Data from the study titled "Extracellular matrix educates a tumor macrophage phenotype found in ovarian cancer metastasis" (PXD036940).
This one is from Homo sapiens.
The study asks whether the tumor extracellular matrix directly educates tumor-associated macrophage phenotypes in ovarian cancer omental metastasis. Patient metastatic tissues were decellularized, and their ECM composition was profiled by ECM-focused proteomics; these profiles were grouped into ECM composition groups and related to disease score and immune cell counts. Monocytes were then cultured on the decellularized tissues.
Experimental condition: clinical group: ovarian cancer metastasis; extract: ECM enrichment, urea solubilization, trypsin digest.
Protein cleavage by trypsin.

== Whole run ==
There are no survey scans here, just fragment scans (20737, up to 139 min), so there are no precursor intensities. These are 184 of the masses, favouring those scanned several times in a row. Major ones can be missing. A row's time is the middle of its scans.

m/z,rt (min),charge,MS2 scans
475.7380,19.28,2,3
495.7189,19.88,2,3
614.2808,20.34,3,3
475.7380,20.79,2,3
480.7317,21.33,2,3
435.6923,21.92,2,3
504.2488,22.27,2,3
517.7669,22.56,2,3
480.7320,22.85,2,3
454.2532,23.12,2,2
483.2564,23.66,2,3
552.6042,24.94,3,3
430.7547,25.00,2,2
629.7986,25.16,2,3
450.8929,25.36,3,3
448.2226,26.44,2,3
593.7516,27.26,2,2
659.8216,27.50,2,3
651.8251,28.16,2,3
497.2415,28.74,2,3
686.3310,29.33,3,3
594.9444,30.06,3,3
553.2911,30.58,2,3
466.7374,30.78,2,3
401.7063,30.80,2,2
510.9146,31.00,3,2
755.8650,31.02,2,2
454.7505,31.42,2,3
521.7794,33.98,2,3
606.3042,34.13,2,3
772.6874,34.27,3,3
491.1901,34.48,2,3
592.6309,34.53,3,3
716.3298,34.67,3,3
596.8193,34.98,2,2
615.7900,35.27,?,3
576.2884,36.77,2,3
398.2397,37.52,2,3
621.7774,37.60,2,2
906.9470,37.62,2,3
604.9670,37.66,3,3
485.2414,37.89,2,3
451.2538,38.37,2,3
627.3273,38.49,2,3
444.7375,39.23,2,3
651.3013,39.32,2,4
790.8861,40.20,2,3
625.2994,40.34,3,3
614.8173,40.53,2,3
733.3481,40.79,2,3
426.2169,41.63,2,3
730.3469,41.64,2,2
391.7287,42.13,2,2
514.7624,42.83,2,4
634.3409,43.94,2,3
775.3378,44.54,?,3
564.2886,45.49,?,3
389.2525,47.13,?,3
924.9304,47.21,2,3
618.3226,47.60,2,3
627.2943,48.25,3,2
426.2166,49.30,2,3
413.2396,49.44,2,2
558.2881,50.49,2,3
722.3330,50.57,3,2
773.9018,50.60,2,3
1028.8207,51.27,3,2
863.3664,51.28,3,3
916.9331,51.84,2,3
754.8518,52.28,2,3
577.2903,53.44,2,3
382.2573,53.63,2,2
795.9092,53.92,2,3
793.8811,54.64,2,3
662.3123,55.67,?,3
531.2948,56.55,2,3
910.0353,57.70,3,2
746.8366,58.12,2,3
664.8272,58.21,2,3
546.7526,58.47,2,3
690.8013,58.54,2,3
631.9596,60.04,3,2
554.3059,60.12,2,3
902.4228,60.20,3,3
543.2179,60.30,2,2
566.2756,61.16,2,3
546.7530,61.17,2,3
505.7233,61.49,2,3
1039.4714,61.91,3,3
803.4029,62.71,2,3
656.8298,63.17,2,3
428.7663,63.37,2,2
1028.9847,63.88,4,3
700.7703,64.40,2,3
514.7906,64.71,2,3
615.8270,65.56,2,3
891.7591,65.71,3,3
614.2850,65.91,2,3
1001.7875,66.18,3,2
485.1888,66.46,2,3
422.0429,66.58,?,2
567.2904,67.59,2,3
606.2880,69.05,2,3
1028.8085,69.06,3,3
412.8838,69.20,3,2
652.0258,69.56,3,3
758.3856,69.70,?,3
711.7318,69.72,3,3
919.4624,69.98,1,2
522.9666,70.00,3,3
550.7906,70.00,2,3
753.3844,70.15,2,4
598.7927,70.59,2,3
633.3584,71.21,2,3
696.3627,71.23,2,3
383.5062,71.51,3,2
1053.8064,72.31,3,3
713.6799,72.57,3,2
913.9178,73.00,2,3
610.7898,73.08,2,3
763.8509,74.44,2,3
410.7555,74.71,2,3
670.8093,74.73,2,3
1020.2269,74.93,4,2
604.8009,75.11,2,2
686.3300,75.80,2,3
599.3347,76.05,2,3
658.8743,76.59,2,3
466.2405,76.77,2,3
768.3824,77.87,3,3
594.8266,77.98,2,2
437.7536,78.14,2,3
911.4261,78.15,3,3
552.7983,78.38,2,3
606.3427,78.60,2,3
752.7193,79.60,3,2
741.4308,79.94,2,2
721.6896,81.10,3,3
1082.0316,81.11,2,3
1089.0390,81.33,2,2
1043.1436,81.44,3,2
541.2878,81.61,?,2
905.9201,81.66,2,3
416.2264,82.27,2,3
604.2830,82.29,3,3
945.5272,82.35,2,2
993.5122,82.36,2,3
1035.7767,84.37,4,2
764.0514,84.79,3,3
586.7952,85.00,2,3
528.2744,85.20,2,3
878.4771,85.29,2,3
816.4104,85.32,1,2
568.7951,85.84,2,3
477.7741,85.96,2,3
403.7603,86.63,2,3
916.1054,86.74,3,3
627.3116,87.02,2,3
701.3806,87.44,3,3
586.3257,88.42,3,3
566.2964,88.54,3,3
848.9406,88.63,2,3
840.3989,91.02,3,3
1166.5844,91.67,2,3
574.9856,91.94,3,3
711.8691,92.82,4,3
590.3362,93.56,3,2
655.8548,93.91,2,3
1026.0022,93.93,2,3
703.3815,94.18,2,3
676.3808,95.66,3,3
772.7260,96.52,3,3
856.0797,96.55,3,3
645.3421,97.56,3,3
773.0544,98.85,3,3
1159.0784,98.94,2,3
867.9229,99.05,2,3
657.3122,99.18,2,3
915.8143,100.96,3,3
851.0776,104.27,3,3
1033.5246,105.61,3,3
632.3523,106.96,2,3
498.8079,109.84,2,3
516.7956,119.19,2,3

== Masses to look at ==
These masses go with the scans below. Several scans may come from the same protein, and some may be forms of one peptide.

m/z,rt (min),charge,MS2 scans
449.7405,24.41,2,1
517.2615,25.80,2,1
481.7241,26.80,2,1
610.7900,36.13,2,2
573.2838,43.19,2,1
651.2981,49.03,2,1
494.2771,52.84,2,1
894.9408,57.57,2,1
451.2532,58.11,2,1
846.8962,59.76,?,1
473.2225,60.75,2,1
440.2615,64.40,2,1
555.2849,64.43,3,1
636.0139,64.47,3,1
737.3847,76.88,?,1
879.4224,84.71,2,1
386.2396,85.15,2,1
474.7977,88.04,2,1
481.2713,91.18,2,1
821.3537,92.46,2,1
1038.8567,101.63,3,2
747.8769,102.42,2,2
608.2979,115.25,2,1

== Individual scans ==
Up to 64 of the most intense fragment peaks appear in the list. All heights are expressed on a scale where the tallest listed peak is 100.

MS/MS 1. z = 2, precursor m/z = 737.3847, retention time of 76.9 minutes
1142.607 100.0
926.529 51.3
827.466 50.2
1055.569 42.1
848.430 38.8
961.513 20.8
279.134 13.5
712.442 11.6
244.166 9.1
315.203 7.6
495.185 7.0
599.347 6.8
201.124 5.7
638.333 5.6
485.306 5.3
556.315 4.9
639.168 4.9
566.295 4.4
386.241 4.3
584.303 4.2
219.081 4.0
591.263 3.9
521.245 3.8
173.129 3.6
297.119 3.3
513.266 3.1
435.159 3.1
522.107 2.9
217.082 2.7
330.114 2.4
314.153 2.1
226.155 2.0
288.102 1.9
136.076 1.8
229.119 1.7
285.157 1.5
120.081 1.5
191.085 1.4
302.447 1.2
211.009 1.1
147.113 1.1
Peak annotations: 147.113 (y1 +K), 244.166 (y2 +P), 315.203 (y3 +A), 386.241 (y4 +A), 485.306 (y5 +V), 599.347 (y6 +N), 712.442 (y7 +L), 827.466 (y8 +D), 926.529 (y9 +V), 1055.569 (y10 +E), 1142.607 (y11 +S), 201.124 (b2 +IS), 226.155 (y2-18), 314.153 (b3-18), 173.129 (a2), 191.085 (internal SM-28), 217.082 (internal SE), 219.081 (internal SM), 229.119 (internal EV), 285.157 (internal NVA)
Proposed sequence: ISMSEVDLNVAAPK, probability 99%

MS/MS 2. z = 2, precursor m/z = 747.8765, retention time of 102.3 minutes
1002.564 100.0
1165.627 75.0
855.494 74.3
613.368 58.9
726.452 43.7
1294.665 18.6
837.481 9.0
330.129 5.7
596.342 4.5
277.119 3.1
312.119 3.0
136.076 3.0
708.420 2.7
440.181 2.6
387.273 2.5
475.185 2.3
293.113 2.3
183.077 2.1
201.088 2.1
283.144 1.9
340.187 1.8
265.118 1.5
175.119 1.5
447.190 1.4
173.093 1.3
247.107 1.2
Peak annotations: 175.119 (y1 +R), 387.273 (y3 +LV), 613.368 (y5 +PE), 726.452 (y6 +L), 855.494 (y7 +E), 1002.564 (y8 +F), 1165.627 (y9 +Y), 1294.665 (y10 +E), 201.088 (b2 +EA), 330.129 (b3 +E), 596.342 (y5-17), 837.481 (y7-18), 183.077 (b2-18), 312.119 (b3-18), 475.185 (b4-18), 173.093 (a2), 265.118 (internal EY-28), 277.119 (internal FE), 293.113 (internal EY), 340.187 (internal ELP), 440.181 (internal EYF), 136.076 (imm(Y))
Proposed sequence: EAEYFELPELVR, probability 99%

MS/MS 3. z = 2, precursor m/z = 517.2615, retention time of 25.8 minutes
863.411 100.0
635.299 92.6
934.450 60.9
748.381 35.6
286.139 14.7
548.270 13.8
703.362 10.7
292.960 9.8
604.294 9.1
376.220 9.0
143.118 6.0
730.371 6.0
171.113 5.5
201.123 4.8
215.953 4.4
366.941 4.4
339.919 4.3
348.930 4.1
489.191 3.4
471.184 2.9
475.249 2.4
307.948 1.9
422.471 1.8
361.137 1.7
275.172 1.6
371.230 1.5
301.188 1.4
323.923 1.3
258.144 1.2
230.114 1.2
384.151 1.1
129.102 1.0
Peak annotations: 275.172 (y2 +QK), 376.220 (y3 +T), 548.270 (y5 +GD), 635.299 (y6 +S), 748.381 (y7 +I), 863.411 (y8 +D), 934.450 (y9 +A), 171.113 (b2 +VA), 286.139 (b3 +D), 129.102 (y1-18), 730.371 (y7-18), 143.118 (a2), 258.144 (a3), 201.123 (internal IS), 230.114 (internal TQ), 361.137 (internal SGDT)
Proposed sequence: VADISGDTQK, probability 99%

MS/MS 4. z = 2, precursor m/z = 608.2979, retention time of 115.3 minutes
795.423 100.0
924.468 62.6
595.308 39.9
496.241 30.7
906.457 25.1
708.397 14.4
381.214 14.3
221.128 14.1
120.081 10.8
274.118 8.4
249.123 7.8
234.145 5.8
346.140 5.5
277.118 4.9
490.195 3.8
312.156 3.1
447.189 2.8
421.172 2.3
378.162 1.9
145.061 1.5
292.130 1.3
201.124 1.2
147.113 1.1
Peak annotations: 147.113 (y1 +K), 234.145 (y2 +S), 381.214 (y3 +F), 496.241 (y4 +D), 595.308 (y5 +V), 708.397 (y6 +L), 795.423 (y7 +S), 924.468 (y8 +E), 145.061 (b1 +(+43.01)-T), 292.130 (b2 +F), 421.172 (b3 +E), 906.457 (y8-18), 274.118 (b2-18), 490.195 (b4-18), 201.124 (internal SL), 249.123 (internal FE-28), 277.118 (internal FE), 120.081 (imm(F))
Proposed sequence: (+43.01)-TFESLVDFSK, probability 85%

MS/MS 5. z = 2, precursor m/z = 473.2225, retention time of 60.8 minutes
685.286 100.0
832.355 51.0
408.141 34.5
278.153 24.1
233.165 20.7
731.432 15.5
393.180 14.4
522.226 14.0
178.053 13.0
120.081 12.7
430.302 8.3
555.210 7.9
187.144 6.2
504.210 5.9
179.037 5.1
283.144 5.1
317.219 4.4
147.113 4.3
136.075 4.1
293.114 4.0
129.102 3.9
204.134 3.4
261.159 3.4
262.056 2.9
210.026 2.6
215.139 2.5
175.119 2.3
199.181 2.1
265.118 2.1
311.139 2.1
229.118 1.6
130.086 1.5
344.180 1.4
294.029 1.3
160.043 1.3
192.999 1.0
Peak annotations: 147.113 (y1 +K), 278.153 (y2 +M), 393.180 (y3 +D), 522.226 (y4 +E), 685.286 (y5 +Y), 832.355 (y6 +F), 261.159 (b2 +LF), 129.102 (y1-18), 130.086 (y1-17), 504.210 (y4-18), 233.165 (a2), 265.118 (internal YE-28), 283.144 (internal FY-28), 293.114 (internal YE), 311.139 (internal FY), 408.141 (internal YED), 555.210 (internal FYED), 120.081 (imm(F)), 136.075 (imm(Y))
Proposed sequence: LFYEDMK, probability 99%

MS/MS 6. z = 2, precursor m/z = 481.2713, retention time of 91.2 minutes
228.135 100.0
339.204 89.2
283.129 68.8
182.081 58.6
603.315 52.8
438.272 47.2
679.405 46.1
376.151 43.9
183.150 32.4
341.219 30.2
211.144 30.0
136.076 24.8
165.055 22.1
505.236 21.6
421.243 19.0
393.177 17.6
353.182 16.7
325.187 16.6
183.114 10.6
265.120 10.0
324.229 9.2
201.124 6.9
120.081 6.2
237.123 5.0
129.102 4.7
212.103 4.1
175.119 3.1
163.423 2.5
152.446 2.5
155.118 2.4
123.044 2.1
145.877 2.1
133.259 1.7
Peak annotations: 182.081 (y1 +Y), 283.129 (y2 +T), 228.135 (b2 +IN), 341.219 (b3 +L), 438.272 (b4 +P), 265.120 (y2-18), 393.177 (y3-18), 603.315 (y5-18), 421.243 (b4-17), 183.150 (internal LP-28), 211.144 (internal LP), 324.229 (internal LPI), 325.187 (internal NLP), 339.204 (internal PIQ), 136.076 (imm(Y))
Proposed sequence: INLPIQTY, probability 98%

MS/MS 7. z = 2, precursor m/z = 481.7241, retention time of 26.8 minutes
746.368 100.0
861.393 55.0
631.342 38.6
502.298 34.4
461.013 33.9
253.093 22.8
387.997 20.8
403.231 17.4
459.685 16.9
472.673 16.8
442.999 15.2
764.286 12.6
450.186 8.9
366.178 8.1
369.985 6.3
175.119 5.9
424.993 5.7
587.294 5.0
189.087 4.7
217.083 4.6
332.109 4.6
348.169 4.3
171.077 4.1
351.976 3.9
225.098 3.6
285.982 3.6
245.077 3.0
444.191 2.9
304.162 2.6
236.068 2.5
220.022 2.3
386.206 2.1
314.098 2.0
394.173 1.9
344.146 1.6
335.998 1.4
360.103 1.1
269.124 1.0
Peak annotations: 175.119 (y1 +R), 304.162 (y2 +Q(+0.98)), 403.231 (y3 +V), 502.298 (y4 +V), 631.342 (y5 +E), 746.368 (y6 +D), 861.393 (y7 +D), 217.083 (b2 +TD), 332.109 (b3 +D), 386.206 (y3-17), 314.098 (b3-18), 189.087 (a2), 245.077 (internal DE), 344.146 (internal DEV), 360.103 (internal DDE)
Proposed sequence: TDDEVVQ(+0.98)R, probability 99%

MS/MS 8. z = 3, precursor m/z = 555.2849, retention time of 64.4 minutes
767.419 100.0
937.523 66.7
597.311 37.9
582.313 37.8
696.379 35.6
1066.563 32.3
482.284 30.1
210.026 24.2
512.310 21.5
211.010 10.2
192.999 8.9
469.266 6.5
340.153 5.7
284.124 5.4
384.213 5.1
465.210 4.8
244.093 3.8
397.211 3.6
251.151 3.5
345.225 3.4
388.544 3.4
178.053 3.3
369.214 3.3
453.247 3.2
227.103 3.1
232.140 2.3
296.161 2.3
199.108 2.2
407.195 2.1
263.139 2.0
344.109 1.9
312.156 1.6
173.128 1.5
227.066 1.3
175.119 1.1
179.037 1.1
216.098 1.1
Peak annotations: 175.119 (y1 +R), 232.140 (y2 +G), 345.225 (y3 +L), 482.284 (y4 +H), 597.311 (y5 +D), 696.379 (y6 +V), 767.419 (y7 +A), 384.213 (y7^2), 937.523 (y9 +GI), 469.266 (y9^2), 1066.563 (y10 +E), 582.313 (y11^2 +P), 244.093 (b2 +QD), 227.066 (b2-17), 340.153 (b3-17), 216.098 (a2), 199.108 (internal PE-28), 227.103 (internal PE), 251.151 (internal HL), 284.124 (internal PEG), 397.211 (internal PEGI)
Proposed sequence: QDLGSPEGIAVDHLGR, probability 99%

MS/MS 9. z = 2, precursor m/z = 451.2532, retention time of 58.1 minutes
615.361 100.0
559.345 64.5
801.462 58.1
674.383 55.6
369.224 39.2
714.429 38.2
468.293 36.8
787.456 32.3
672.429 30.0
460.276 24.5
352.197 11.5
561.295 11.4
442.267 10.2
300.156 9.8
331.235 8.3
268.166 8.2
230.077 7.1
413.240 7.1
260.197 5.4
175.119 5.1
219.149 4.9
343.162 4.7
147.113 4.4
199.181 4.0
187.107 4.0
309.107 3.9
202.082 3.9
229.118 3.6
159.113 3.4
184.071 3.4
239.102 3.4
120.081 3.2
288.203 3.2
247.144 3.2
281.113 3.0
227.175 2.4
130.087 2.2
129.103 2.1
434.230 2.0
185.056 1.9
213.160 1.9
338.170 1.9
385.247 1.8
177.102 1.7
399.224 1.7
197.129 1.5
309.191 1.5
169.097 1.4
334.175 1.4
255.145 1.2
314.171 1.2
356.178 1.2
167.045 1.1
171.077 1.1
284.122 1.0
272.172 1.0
Peak annotations: 147.113 (y1 +K), 260.197 (y2 +L), 331.235 (y3 +A), 460.276 (y4 +E), 559.345 (y5 +V), 672.429 (y6 +L), 787.456 (y7 +D), 230.077 (b2 +ND), 343.162 (b3 +L), 129.103 (y1-18), 130.087 (y1-17), 442.267 (y4-18), 202.082 (a2), 300.156 (internal VEA), 314.171 (internal EAL), 413.240 (internal LVEA)
Proposed sequence: NDLVEALK, probability 99%
Likely also present: VSVFVPPR/2 at m/z 450.77, with 175.119 (y1), 187.107 (b2), 272.172 (y2), 369.224 (y3), 468.293 (y4), 615.361 (y5), 714.429 (y6), 801.462 (y7)

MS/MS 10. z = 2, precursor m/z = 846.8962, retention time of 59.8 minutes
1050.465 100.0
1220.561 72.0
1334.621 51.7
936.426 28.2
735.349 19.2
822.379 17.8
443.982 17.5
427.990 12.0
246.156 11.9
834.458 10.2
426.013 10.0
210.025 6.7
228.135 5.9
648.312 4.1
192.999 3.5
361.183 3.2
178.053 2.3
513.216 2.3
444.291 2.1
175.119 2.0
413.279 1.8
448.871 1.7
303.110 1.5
Peak annotations: 175.119 (y1 +R), 246.156 (y2 +A), 361.183 (y3 +D), 648.312 (y6 +GMV), 735.349 (y7 +S), 822.379 (y8 +S), 936.426 (y9 +N), 1050.465 (y10 +N), 1220.561 (y12 +GI), 1334.621 (y13 +N), 228.135 (b2 +IN), 513.216 (b5-17), 303.110 (internal MNG)
Proposed sequence: INMNGINNSSGMVDAR, probability 99%

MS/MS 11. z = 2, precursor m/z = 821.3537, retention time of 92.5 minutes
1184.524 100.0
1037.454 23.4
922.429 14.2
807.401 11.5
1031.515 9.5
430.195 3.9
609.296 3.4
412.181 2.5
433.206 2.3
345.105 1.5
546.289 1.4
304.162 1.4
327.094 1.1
Peak annotations: 304.162 (y2 +ER), 433.206 (y3 +E), 546.289 (y4 +I), 807.401 (y6 +NF), 922.429 (y7 +D), 1037.454 (y8 +D), 1184.524 (y9 +F), 345.105 (b4), 327.094 (b4-18)
Proposed sequence: GDDGIFDDNFIEER, probability 99%

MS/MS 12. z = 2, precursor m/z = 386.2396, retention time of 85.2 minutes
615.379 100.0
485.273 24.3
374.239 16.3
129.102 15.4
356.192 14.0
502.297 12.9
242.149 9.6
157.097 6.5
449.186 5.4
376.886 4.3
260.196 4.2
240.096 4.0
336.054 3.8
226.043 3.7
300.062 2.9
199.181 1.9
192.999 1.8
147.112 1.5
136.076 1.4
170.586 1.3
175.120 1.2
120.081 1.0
Peak annotations: 147.112 (y1 +K), 260.196 (y2 +I), 374.239 (y3 +N), 615.379 (y5 +QI), 157.097 (b2 +GV), 129.102 (a2), 242.149 (internal QI), 356.192 (internal QIN)
Proposed sequence: GVQINIK, probability 55% / GVIQNIK, probability 25%
Two adjacent residues could be the other way round.

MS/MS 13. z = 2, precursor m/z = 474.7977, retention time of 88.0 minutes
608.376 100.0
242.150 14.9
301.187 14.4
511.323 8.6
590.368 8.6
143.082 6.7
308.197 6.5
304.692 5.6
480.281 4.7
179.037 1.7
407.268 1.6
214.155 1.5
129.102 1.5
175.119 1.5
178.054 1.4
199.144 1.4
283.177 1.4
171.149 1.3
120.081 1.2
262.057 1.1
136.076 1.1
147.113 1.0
Peak annotations: 147.113 (y1 +K), 301.187 (y3 +PG), 511.323 (y5 +PL), 608.376 (y6 +P), 304.692 (y6^2), 143.082 (b1 +(+43.01)-V), 242.150 (b2 +V), 129.102 (y1-18), 283.177 (y3-18), 214.155 (a2), 171.149 (internal VV-28), 199.144 (internal VV), 308.197 (internal PPL), 407.268 (internal VPPL)
Proposed sequence: (+43.01)-VVVPPLPGK, probability 85%

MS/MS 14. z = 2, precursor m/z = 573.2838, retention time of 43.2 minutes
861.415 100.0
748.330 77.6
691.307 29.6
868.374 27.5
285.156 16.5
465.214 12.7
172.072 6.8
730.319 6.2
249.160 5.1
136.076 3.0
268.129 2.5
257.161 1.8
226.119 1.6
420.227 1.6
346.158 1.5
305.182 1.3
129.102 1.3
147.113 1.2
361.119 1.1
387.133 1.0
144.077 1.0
Peak annotations: 147.113 (y1 +K), 305.182 (y3 +GT), 465.214 (y4 +C(+57.02)), 691.307 (y6 +PE), 346.158 (y6^2), 748.330 (y7 +G), 861.415 (y8 +L), 172.072 (b2 +NG), 285.156 (b3 +I), 129.102 (y1-18), 730.319 (y7-18), 268.129 (b3-17), 144.077 (a2), 257.161 (a3), 387.133 (internal PEC(+57.02))
Proposed sequence: NGILGPEC(+57.02)GTK, probability 99%

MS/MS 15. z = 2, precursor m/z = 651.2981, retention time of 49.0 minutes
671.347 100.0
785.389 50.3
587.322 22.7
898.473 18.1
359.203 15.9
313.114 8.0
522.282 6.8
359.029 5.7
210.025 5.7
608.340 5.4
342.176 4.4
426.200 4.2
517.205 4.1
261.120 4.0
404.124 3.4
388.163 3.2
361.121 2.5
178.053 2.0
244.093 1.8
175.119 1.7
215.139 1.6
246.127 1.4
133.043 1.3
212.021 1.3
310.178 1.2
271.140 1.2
Peak annotations: 175.119 (y1 +R), 359.203 (y3 +PS), 671.347 (y6 +PSQ), 785.389 (y7 +N), 898.473 (y8 +L), 244.093 (b2 +(+43.01)-AE), 404.124 (b3 +C(+57.02)), 517.205 (b4 +L), 342.176 (y3-17), 388.163 (internal C(+57.02)LN), 133.043 (imm(C(cam)))
Proposed sequence: (+43.01)-AEC(+57.02)LNPSQPSR, probability 85%

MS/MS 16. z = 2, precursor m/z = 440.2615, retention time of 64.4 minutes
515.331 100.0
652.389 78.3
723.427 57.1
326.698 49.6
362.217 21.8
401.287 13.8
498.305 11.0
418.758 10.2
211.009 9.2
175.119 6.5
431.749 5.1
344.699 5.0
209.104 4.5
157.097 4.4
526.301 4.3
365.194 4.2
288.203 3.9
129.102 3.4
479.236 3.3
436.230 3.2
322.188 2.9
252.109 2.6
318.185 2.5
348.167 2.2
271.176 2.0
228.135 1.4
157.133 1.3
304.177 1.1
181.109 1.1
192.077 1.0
Peak annotations: 175.119 (y1 +R), 288.203 (y2 +L), 401.287 (y3 +L), 515.331 (y4 +N), 652.389 (y5 +H), 326.698 (y5^2), 228.135 (b2 +(+43.01)-AL), 365.194 (b3 +H), 479.236 (b4 +N), 271.176 (y2-17), 498.305 (y4-17), 318.185 (y5-17^2), 431.749 (prec-17^2), 252.109 (internal HN)
Proposed sequence: (+43.01)-ALHNLLR, probability 85%

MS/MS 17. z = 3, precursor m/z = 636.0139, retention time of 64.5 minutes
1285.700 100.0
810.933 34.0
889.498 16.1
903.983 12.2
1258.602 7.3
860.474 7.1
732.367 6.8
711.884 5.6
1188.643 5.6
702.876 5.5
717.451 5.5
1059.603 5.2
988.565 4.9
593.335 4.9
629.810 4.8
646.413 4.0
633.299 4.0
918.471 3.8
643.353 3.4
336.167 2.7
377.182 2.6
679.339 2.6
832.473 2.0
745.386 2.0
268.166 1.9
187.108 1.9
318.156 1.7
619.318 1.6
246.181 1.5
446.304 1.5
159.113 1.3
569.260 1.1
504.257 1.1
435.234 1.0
Peak annotations: 246.181 (y2 +VK), 646.413 (y6), 717.451 (y7 +A), 832.473 (y8 +D), 889.498 (y9 +G), 988.565 (y10 +V), 1059.603 (y11 +A), 1188.643 (y12 +E), 1285.700 (y13 +P), 643.353 (y13^2), 711.884 (y14^2 +H), 810.933 (y16^2 +PT), 860.474 (y17^2 +V), 903.983 (y18^2 +S), 187.108 (b2 +VS), 918.471 (b9), 702.876 (y14-18^2), 268.166 (b3-18), 159.113 (a2), 318.156 (internal PTH-18), 336.167 (internal PTH), 435.234 (internal VPTH), 569.260 (internal PEAVGD), 633.299 (internal PTHPEA)
Proposed sequence: VSVPTHPEAVGDASLTVVK, probability 99%

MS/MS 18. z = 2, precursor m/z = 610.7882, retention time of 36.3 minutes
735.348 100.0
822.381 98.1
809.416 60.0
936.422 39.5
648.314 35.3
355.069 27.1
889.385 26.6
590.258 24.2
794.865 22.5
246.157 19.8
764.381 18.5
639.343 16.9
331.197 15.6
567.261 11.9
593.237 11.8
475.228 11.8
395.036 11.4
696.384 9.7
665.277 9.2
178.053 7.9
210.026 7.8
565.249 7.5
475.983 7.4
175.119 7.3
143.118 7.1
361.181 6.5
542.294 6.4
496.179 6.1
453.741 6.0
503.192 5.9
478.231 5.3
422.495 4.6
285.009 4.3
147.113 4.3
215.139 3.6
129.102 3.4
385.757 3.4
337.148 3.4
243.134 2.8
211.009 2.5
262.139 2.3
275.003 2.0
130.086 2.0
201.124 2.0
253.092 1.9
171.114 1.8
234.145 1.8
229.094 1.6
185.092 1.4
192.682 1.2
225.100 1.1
Relative to scan 10, the neutral mass is about 472.22 Da lighter. The peaks in common include scan 10's y1, y2, y3, y6, y7, y8 and y9.
Peak annotations: 175.119 (y1 +R), 246.157 (y2 +A), 361.181 (y3 +D), 648.314 (y6 +GMV), 735.348 (y7 +S), 822.381 (y8 +S), 936.422 (y9 +N), 171.114 (b2 +GI), 143.118 (a2), 229.094 (internal NN)
Proposed sequence: GINNSSGMVDAR, probability 99%

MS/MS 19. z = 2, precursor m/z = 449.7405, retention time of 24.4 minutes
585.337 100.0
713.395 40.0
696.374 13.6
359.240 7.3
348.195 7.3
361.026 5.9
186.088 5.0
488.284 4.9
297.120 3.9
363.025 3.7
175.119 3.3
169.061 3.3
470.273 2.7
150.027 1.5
Peak annotations: 175.119 (y1 +R), 359.240 (y3 +AI), 488.284 (y4 +E), 585.337 (y5 +P), 713.395 (y6 +Q), 186.088 (b2 +GQ), 470.273 (y4-18), 696.374 (y6-17), 348.195 (y6-18^2), 169.061 (b2-17), 297.120 (b3-17)
Proposed sequence: GQQPEAIR, probability 99%

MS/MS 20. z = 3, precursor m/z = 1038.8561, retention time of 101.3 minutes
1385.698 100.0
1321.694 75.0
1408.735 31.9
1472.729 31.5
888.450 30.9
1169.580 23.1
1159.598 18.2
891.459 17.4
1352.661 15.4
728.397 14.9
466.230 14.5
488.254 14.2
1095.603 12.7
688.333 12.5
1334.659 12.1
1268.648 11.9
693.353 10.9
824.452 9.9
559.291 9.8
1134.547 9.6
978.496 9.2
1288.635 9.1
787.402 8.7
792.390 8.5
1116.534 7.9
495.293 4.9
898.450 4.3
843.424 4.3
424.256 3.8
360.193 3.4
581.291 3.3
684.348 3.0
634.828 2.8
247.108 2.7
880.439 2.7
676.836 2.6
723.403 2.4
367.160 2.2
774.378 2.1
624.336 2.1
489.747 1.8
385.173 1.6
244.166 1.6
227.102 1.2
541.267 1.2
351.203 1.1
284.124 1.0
Peak annotations: 244.166 (y2 +PK), 488.254 (y4 +PM(+15.99)), 559.291 (y5 +A), 688.333 (y6 +E), 787.402 (y7 +V), 888.450 (y8 +T), 1159.598 (y11 +GTL), 1288.635 (y12 +E), 1385.698 (y13 +P), 693.353 (y13^2), 1472.729 (y14 +S), 880.439 (y17^2 +SSL), 728.397 (b7), 843.424 (b8 +D), 1169.580 (b11 +PTQ), 1268.648 (b12 +V), 424.256 (y4-64), 495.293 (y5-64), 624.336 (y6-64), 723.403 (y7-64), 824.452 (y8-64), 1095.603 (y11-64), 1321.694 (y13-64), 684.348 (y13-18^2), 1408.735 (y14-64), 247.108 (b2-18), 360.193 (b3-18), 227.102 (internal PE), 284.124 (internal PEG), 351.203 (internal PPGV), 385.173 (internal PEGT), 466.230 (internal PPGVD)
Proposed sequence: YTLPPGVDPTQVSSSLSPEGTLTVEAPM(+15.99)PK, probability 99%

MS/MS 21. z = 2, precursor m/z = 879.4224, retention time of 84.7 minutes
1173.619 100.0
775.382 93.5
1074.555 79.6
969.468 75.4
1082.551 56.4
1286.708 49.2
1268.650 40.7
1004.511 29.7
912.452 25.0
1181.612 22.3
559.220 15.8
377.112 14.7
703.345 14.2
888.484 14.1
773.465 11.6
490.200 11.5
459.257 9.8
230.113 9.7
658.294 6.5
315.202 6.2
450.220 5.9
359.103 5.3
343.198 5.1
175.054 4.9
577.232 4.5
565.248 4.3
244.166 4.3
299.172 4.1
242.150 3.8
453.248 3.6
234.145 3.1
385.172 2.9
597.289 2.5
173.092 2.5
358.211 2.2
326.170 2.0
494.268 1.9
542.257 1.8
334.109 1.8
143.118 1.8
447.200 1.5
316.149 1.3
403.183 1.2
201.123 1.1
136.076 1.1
Peak annotations: 234.145 (y2 +SK), 450.220 (y4 +SE), 565.248 (y5 +D), 775.382 (y7 +PI), 912.452 (y8 +H), 969.468 (y9 +G), 1082.551 (y10 +I), 1181.612 (y11 +V), 1268.650 (y12 +S), 175.054 (b1 +(+43.01)-M), 377.112 (b3 +SD), 490.200 (b4 +L), 577.232 (b5 +S), 359.103 (b3-18), 559.220 (b5-18), 658.294 (b6-18), 201.123 (internal LS), 316.149 (internal SDL), 326.170 (internal PID), 403.183 (internal SDLS)
Proposed sequence: (+43.01)-MSDLSVIGHPIDSESK, probability 85%

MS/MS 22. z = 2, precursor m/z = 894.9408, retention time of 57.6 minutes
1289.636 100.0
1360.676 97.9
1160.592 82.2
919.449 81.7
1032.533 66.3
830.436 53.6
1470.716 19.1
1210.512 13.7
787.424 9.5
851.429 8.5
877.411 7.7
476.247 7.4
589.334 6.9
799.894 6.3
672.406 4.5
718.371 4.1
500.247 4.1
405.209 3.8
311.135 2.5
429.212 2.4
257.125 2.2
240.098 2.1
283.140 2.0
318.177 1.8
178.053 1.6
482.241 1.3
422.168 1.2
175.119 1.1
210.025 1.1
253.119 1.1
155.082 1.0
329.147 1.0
Peak annotations: 175.119 (y1 +R), 405.209 (y3 +TE), 476.247 (y4 +A), 589.334 (y5 +L), 718.371 (y6 +E), 919.449 (y8 +SN), 1032.533 (y9 +L), 1160.592 (y10 +Q), 1289.636 (y11 +E), 1360.676 (y12 +A), 429.212 (b4), 500.247 (b5 +A), 1470.716 (y13-18), 799.894 (y14-18^2), 155.082 (b2-18), 283.140 (b3-18), 482.241 (b5-18), 257.125 (internal QQ), 311.135 (internal QAE-18), 329.147 (internal QAE)
Proposed sequence: ATQQAEQLSNELATER, probability 99%

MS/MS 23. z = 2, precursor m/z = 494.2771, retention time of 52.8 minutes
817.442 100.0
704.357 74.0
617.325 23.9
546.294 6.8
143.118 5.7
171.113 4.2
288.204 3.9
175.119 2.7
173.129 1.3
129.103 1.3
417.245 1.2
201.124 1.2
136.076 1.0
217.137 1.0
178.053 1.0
Peak annotations: 175.119 (y1 +R), 288.204 (y2 +L), 417.245 (y3 +Q(+0.98)), 546.294 (y4 +E), 617.325 (y5 +A), 704.357 (y6 +S), 817.442 (y7 +L), 171.113 (b2 +AV), 143.118 (a2), 173.129 (internal LS-28), 201.124 (internal LS)
Proposed sequence: AVLSAEQ(+0.98)LR, probability 99%

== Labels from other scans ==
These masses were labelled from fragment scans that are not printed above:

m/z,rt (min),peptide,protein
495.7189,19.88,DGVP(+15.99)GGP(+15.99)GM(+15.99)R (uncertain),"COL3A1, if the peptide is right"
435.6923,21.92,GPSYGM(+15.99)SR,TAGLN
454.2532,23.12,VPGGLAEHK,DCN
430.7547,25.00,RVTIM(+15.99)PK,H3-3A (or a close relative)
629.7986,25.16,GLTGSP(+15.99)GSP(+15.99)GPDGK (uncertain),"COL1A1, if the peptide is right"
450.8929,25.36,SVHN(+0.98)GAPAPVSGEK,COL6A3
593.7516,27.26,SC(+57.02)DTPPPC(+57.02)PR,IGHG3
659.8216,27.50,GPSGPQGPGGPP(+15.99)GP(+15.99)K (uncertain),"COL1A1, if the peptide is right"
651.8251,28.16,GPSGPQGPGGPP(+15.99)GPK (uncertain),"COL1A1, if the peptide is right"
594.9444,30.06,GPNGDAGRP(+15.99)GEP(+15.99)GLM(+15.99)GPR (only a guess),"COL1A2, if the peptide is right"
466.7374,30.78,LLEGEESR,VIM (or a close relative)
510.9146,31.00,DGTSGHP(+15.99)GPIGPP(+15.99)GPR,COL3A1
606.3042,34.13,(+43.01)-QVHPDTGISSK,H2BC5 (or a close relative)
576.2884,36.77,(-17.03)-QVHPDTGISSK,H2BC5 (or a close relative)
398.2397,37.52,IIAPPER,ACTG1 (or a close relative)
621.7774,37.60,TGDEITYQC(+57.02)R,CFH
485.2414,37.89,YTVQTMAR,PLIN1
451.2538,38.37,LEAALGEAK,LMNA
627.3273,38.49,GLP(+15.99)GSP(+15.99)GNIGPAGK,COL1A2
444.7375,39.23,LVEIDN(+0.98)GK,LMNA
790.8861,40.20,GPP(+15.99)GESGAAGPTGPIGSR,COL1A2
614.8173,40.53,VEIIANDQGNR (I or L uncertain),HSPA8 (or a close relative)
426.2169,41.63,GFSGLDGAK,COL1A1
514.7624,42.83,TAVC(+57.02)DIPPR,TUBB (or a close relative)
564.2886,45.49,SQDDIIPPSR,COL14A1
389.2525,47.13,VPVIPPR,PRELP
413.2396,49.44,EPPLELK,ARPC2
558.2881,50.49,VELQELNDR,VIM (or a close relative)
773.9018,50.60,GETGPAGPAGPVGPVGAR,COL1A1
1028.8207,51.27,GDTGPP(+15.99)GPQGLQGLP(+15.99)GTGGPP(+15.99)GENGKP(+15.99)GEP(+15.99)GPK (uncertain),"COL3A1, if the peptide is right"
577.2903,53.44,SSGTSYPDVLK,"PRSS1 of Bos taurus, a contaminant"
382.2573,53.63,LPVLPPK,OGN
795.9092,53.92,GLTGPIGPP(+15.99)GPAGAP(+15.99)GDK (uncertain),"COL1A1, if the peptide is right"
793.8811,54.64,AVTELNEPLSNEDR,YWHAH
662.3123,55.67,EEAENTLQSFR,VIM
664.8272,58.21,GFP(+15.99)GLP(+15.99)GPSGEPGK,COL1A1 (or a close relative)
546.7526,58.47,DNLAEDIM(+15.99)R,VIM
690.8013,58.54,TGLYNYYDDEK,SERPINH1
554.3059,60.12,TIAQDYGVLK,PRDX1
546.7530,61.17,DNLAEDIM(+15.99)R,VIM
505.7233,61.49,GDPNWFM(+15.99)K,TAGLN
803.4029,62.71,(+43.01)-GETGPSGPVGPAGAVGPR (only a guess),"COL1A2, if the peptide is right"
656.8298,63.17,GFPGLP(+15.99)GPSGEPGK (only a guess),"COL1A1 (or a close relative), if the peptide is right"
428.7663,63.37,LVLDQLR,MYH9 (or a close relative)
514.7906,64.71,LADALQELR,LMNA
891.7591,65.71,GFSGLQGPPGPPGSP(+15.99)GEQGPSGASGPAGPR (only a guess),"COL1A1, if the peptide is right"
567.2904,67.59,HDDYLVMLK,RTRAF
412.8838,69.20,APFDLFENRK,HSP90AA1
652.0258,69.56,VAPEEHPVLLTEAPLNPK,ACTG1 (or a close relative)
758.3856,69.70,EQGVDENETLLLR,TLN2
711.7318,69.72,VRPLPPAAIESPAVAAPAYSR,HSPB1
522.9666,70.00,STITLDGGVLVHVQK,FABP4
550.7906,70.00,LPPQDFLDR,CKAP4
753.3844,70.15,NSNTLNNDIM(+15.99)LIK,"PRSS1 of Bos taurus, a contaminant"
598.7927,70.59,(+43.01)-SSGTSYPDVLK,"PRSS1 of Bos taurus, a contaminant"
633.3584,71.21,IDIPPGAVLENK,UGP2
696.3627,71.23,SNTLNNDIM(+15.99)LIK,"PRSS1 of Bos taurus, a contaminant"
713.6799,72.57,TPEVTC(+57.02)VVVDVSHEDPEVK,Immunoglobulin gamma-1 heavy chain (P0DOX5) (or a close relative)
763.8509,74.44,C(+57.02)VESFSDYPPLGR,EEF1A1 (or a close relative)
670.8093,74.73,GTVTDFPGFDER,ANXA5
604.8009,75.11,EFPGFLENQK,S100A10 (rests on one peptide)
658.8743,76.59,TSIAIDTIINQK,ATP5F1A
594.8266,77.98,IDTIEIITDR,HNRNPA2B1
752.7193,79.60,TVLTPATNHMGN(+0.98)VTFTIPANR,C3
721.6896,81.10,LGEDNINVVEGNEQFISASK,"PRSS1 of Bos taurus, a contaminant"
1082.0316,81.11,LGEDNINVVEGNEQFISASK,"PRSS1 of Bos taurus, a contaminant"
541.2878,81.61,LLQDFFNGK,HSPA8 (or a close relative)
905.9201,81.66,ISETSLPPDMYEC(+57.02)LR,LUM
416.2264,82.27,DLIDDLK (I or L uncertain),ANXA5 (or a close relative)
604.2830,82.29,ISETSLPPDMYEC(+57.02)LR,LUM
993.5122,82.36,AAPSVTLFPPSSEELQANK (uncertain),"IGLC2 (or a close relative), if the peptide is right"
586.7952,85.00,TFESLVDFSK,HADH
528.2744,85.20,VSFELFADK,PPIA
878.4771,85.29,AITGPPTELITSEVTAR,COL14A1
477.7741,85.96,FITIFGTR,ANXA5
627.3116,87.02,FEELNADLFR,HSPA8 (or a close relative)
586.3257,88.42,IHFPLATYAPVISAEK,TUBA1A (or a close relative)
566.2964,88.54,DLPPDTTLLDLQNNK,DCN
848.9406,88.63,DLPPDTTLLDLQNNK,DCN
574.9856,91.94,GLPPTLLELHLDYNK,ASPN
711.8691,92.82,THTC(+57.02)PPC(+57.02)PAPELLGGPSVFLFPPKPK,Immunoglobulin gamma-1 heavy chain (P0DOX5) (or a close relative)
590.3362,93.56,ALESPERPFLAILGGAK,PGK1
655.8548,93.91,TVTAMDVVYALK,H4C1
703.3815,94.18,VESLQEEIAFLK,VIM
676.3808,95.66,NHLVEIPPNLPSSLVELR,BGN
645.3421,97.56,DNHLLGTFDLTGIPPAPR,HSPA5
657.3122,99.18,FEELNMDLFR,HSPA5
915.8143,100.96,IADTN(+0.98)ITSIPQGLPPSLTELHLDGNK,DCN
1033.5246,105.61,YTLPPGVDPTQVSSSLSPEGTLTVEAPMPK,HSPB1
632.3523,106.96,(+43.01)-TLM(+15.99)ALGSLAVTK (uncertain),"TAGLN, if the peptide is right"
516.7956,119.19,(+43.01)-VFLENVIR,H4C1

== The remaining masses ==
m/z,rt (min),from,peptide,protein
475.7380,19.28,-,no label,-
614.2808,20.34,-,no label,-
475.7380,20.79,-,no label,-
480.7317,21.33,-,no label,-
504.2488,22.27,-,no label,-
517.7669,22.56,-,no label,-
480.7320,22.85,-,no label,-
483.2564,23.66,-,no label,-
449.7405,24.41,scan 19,GQQPEAIR,EHD2
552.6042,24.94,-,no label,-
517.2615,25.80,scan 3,VADISGDTQK,SND1
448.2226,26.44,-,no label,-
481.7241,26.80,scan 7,TDDEVVQ(+0.98)R,HSP90B1
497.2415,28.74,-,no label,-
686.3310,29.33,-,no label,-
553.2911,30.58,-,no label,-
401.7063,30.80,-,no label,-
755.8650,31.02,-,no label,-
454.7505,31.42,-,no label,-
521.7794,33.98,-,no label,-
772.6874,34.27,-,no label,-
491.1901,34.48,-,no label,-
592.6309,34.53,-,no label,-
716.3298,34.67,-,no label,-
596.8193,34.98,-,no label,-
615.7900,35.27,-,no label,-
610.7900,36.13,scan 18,GINNSSGMVDAR,UBE2V2
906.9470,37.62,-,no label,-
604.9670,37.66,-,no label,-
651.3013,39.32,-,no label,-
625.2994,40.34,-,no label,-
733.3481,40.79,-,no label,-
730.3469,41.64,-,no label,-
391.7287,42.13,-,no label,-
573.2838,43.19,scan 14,NGILGPEC(+57.02)GTK,TGM2
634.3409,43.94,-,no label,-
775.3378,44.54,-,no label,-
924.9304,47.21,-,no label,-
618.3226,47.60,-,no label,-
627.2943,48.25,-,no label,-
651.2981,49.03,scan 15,(+43.01)-AEC(+57.02)LNPSQPSR,NID1
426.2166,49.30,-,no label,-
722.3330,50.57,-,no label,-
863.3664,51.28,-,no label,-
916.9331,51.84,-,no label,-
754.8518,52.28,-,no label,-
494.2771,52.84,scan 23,AVLSAEQ(+0.98)LR,SERPINH1
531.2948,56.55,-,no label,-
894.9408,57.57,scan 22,ATQQAEQLSNELATER,MYH11
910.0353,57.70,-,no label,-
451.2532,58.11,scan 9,NDLVEALK,CAPZB
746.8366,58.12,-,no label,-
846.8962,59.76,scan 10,INMNGINNSSGMVDAR,UBE2V2
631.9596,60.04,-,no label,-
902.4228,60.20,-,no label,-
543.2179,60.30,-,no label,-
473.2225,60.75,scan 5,LFYEDMK,SULT1A1 (or a close relative)
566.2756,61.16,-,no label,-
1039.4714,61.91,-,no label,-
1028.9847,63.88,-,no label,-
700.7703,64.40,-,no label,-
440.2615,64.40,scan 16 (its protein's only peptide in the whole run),(+43.01)-ALHNLLR,GPR4 (rests on one peptide)
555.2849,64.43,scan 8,QDLGSPEGIAVDHLGR,NID1
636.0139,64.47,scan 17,VSVPTHPEAVGDASLTVVK,VCAN
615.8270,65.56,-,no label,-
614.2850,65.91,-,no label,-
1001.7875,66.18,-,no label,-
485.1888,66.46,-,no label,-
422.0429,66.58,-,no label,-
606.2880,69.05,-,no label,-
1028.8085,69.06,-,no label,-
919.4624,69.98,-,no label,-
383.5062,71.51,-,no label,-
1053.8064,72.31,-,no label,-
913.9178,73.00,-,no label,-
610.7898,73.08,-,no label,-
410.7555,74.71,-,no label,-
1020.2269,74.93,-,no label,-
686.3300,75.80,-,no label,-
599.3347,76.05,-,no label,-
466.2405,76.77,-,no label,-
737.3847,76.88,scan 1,ISMSEVDLNVAAPK,AHNAK
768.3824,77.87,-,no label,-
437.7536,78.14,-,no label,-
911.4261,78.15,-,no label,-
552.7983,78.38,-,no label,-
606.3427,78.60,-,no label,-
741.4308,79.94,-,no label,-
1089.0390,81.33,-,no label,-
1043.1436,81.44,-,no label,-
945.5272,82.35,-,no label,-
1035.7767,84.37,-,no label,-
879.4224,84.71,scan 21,(+43.01)-MSDLSVIGHPIDSESK,VCAN
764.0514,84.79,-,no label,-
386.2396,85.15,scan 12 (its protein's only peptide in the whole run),GVQINIK (uncertain),"MERTK, if the peptide is right (rests on one peptide)"
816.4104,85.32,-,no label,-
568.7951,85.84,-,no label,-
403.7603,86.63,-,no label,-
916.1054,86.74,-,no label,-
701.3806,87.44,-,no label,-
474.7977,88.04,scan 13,(+43.01)-VVVPPLPGK,SNX3
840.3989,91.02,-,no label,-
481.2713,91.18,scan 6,INLPIQTY,DES
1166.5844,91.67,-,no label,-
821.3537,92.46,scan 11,GDDGIFDDNFIEER,SNX3
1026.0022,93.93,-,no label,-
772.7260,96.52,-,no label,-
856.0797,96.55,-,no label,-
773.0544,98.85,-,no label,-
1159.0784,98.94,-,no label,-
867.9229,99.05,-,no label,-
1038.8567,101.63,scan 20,YTLPPGVDPTQVSSSLSPEGTLTVEAPM(+15.99)PK,HSPB1
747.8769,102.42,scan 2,EAEYFELPELVR,KCTD12
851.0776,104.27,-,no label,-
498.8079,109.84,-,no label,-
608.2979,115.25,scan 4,(+43.01)-TFESLVDFSK,HADH

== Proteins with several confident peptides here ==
- Scans 8 and 15: 2 peptides of Nidogen-1 (NID1, P14543). These scans cover residues 1018-1033 and 1133-1143 of its 1247 residues.
- Scans 10 and 18: 2 peptides of Ubiquitin-conjugating enzyme E2 variant 2 (UBE2V2, Q15819). These scans cover residues 86-101 of its 145 residues.
- Scans 11 and 13: 2 peptides of Sorting nexin-3 (SNX3, O60493). These scans cover residues 87-95 and 105-118 of its 162 residues.
- Scans 17 and 21: 2 peptides of Versican core protein (VCAN, P13611). These scans cover residues 101-119 and 1337-1352 of its 3396 residues.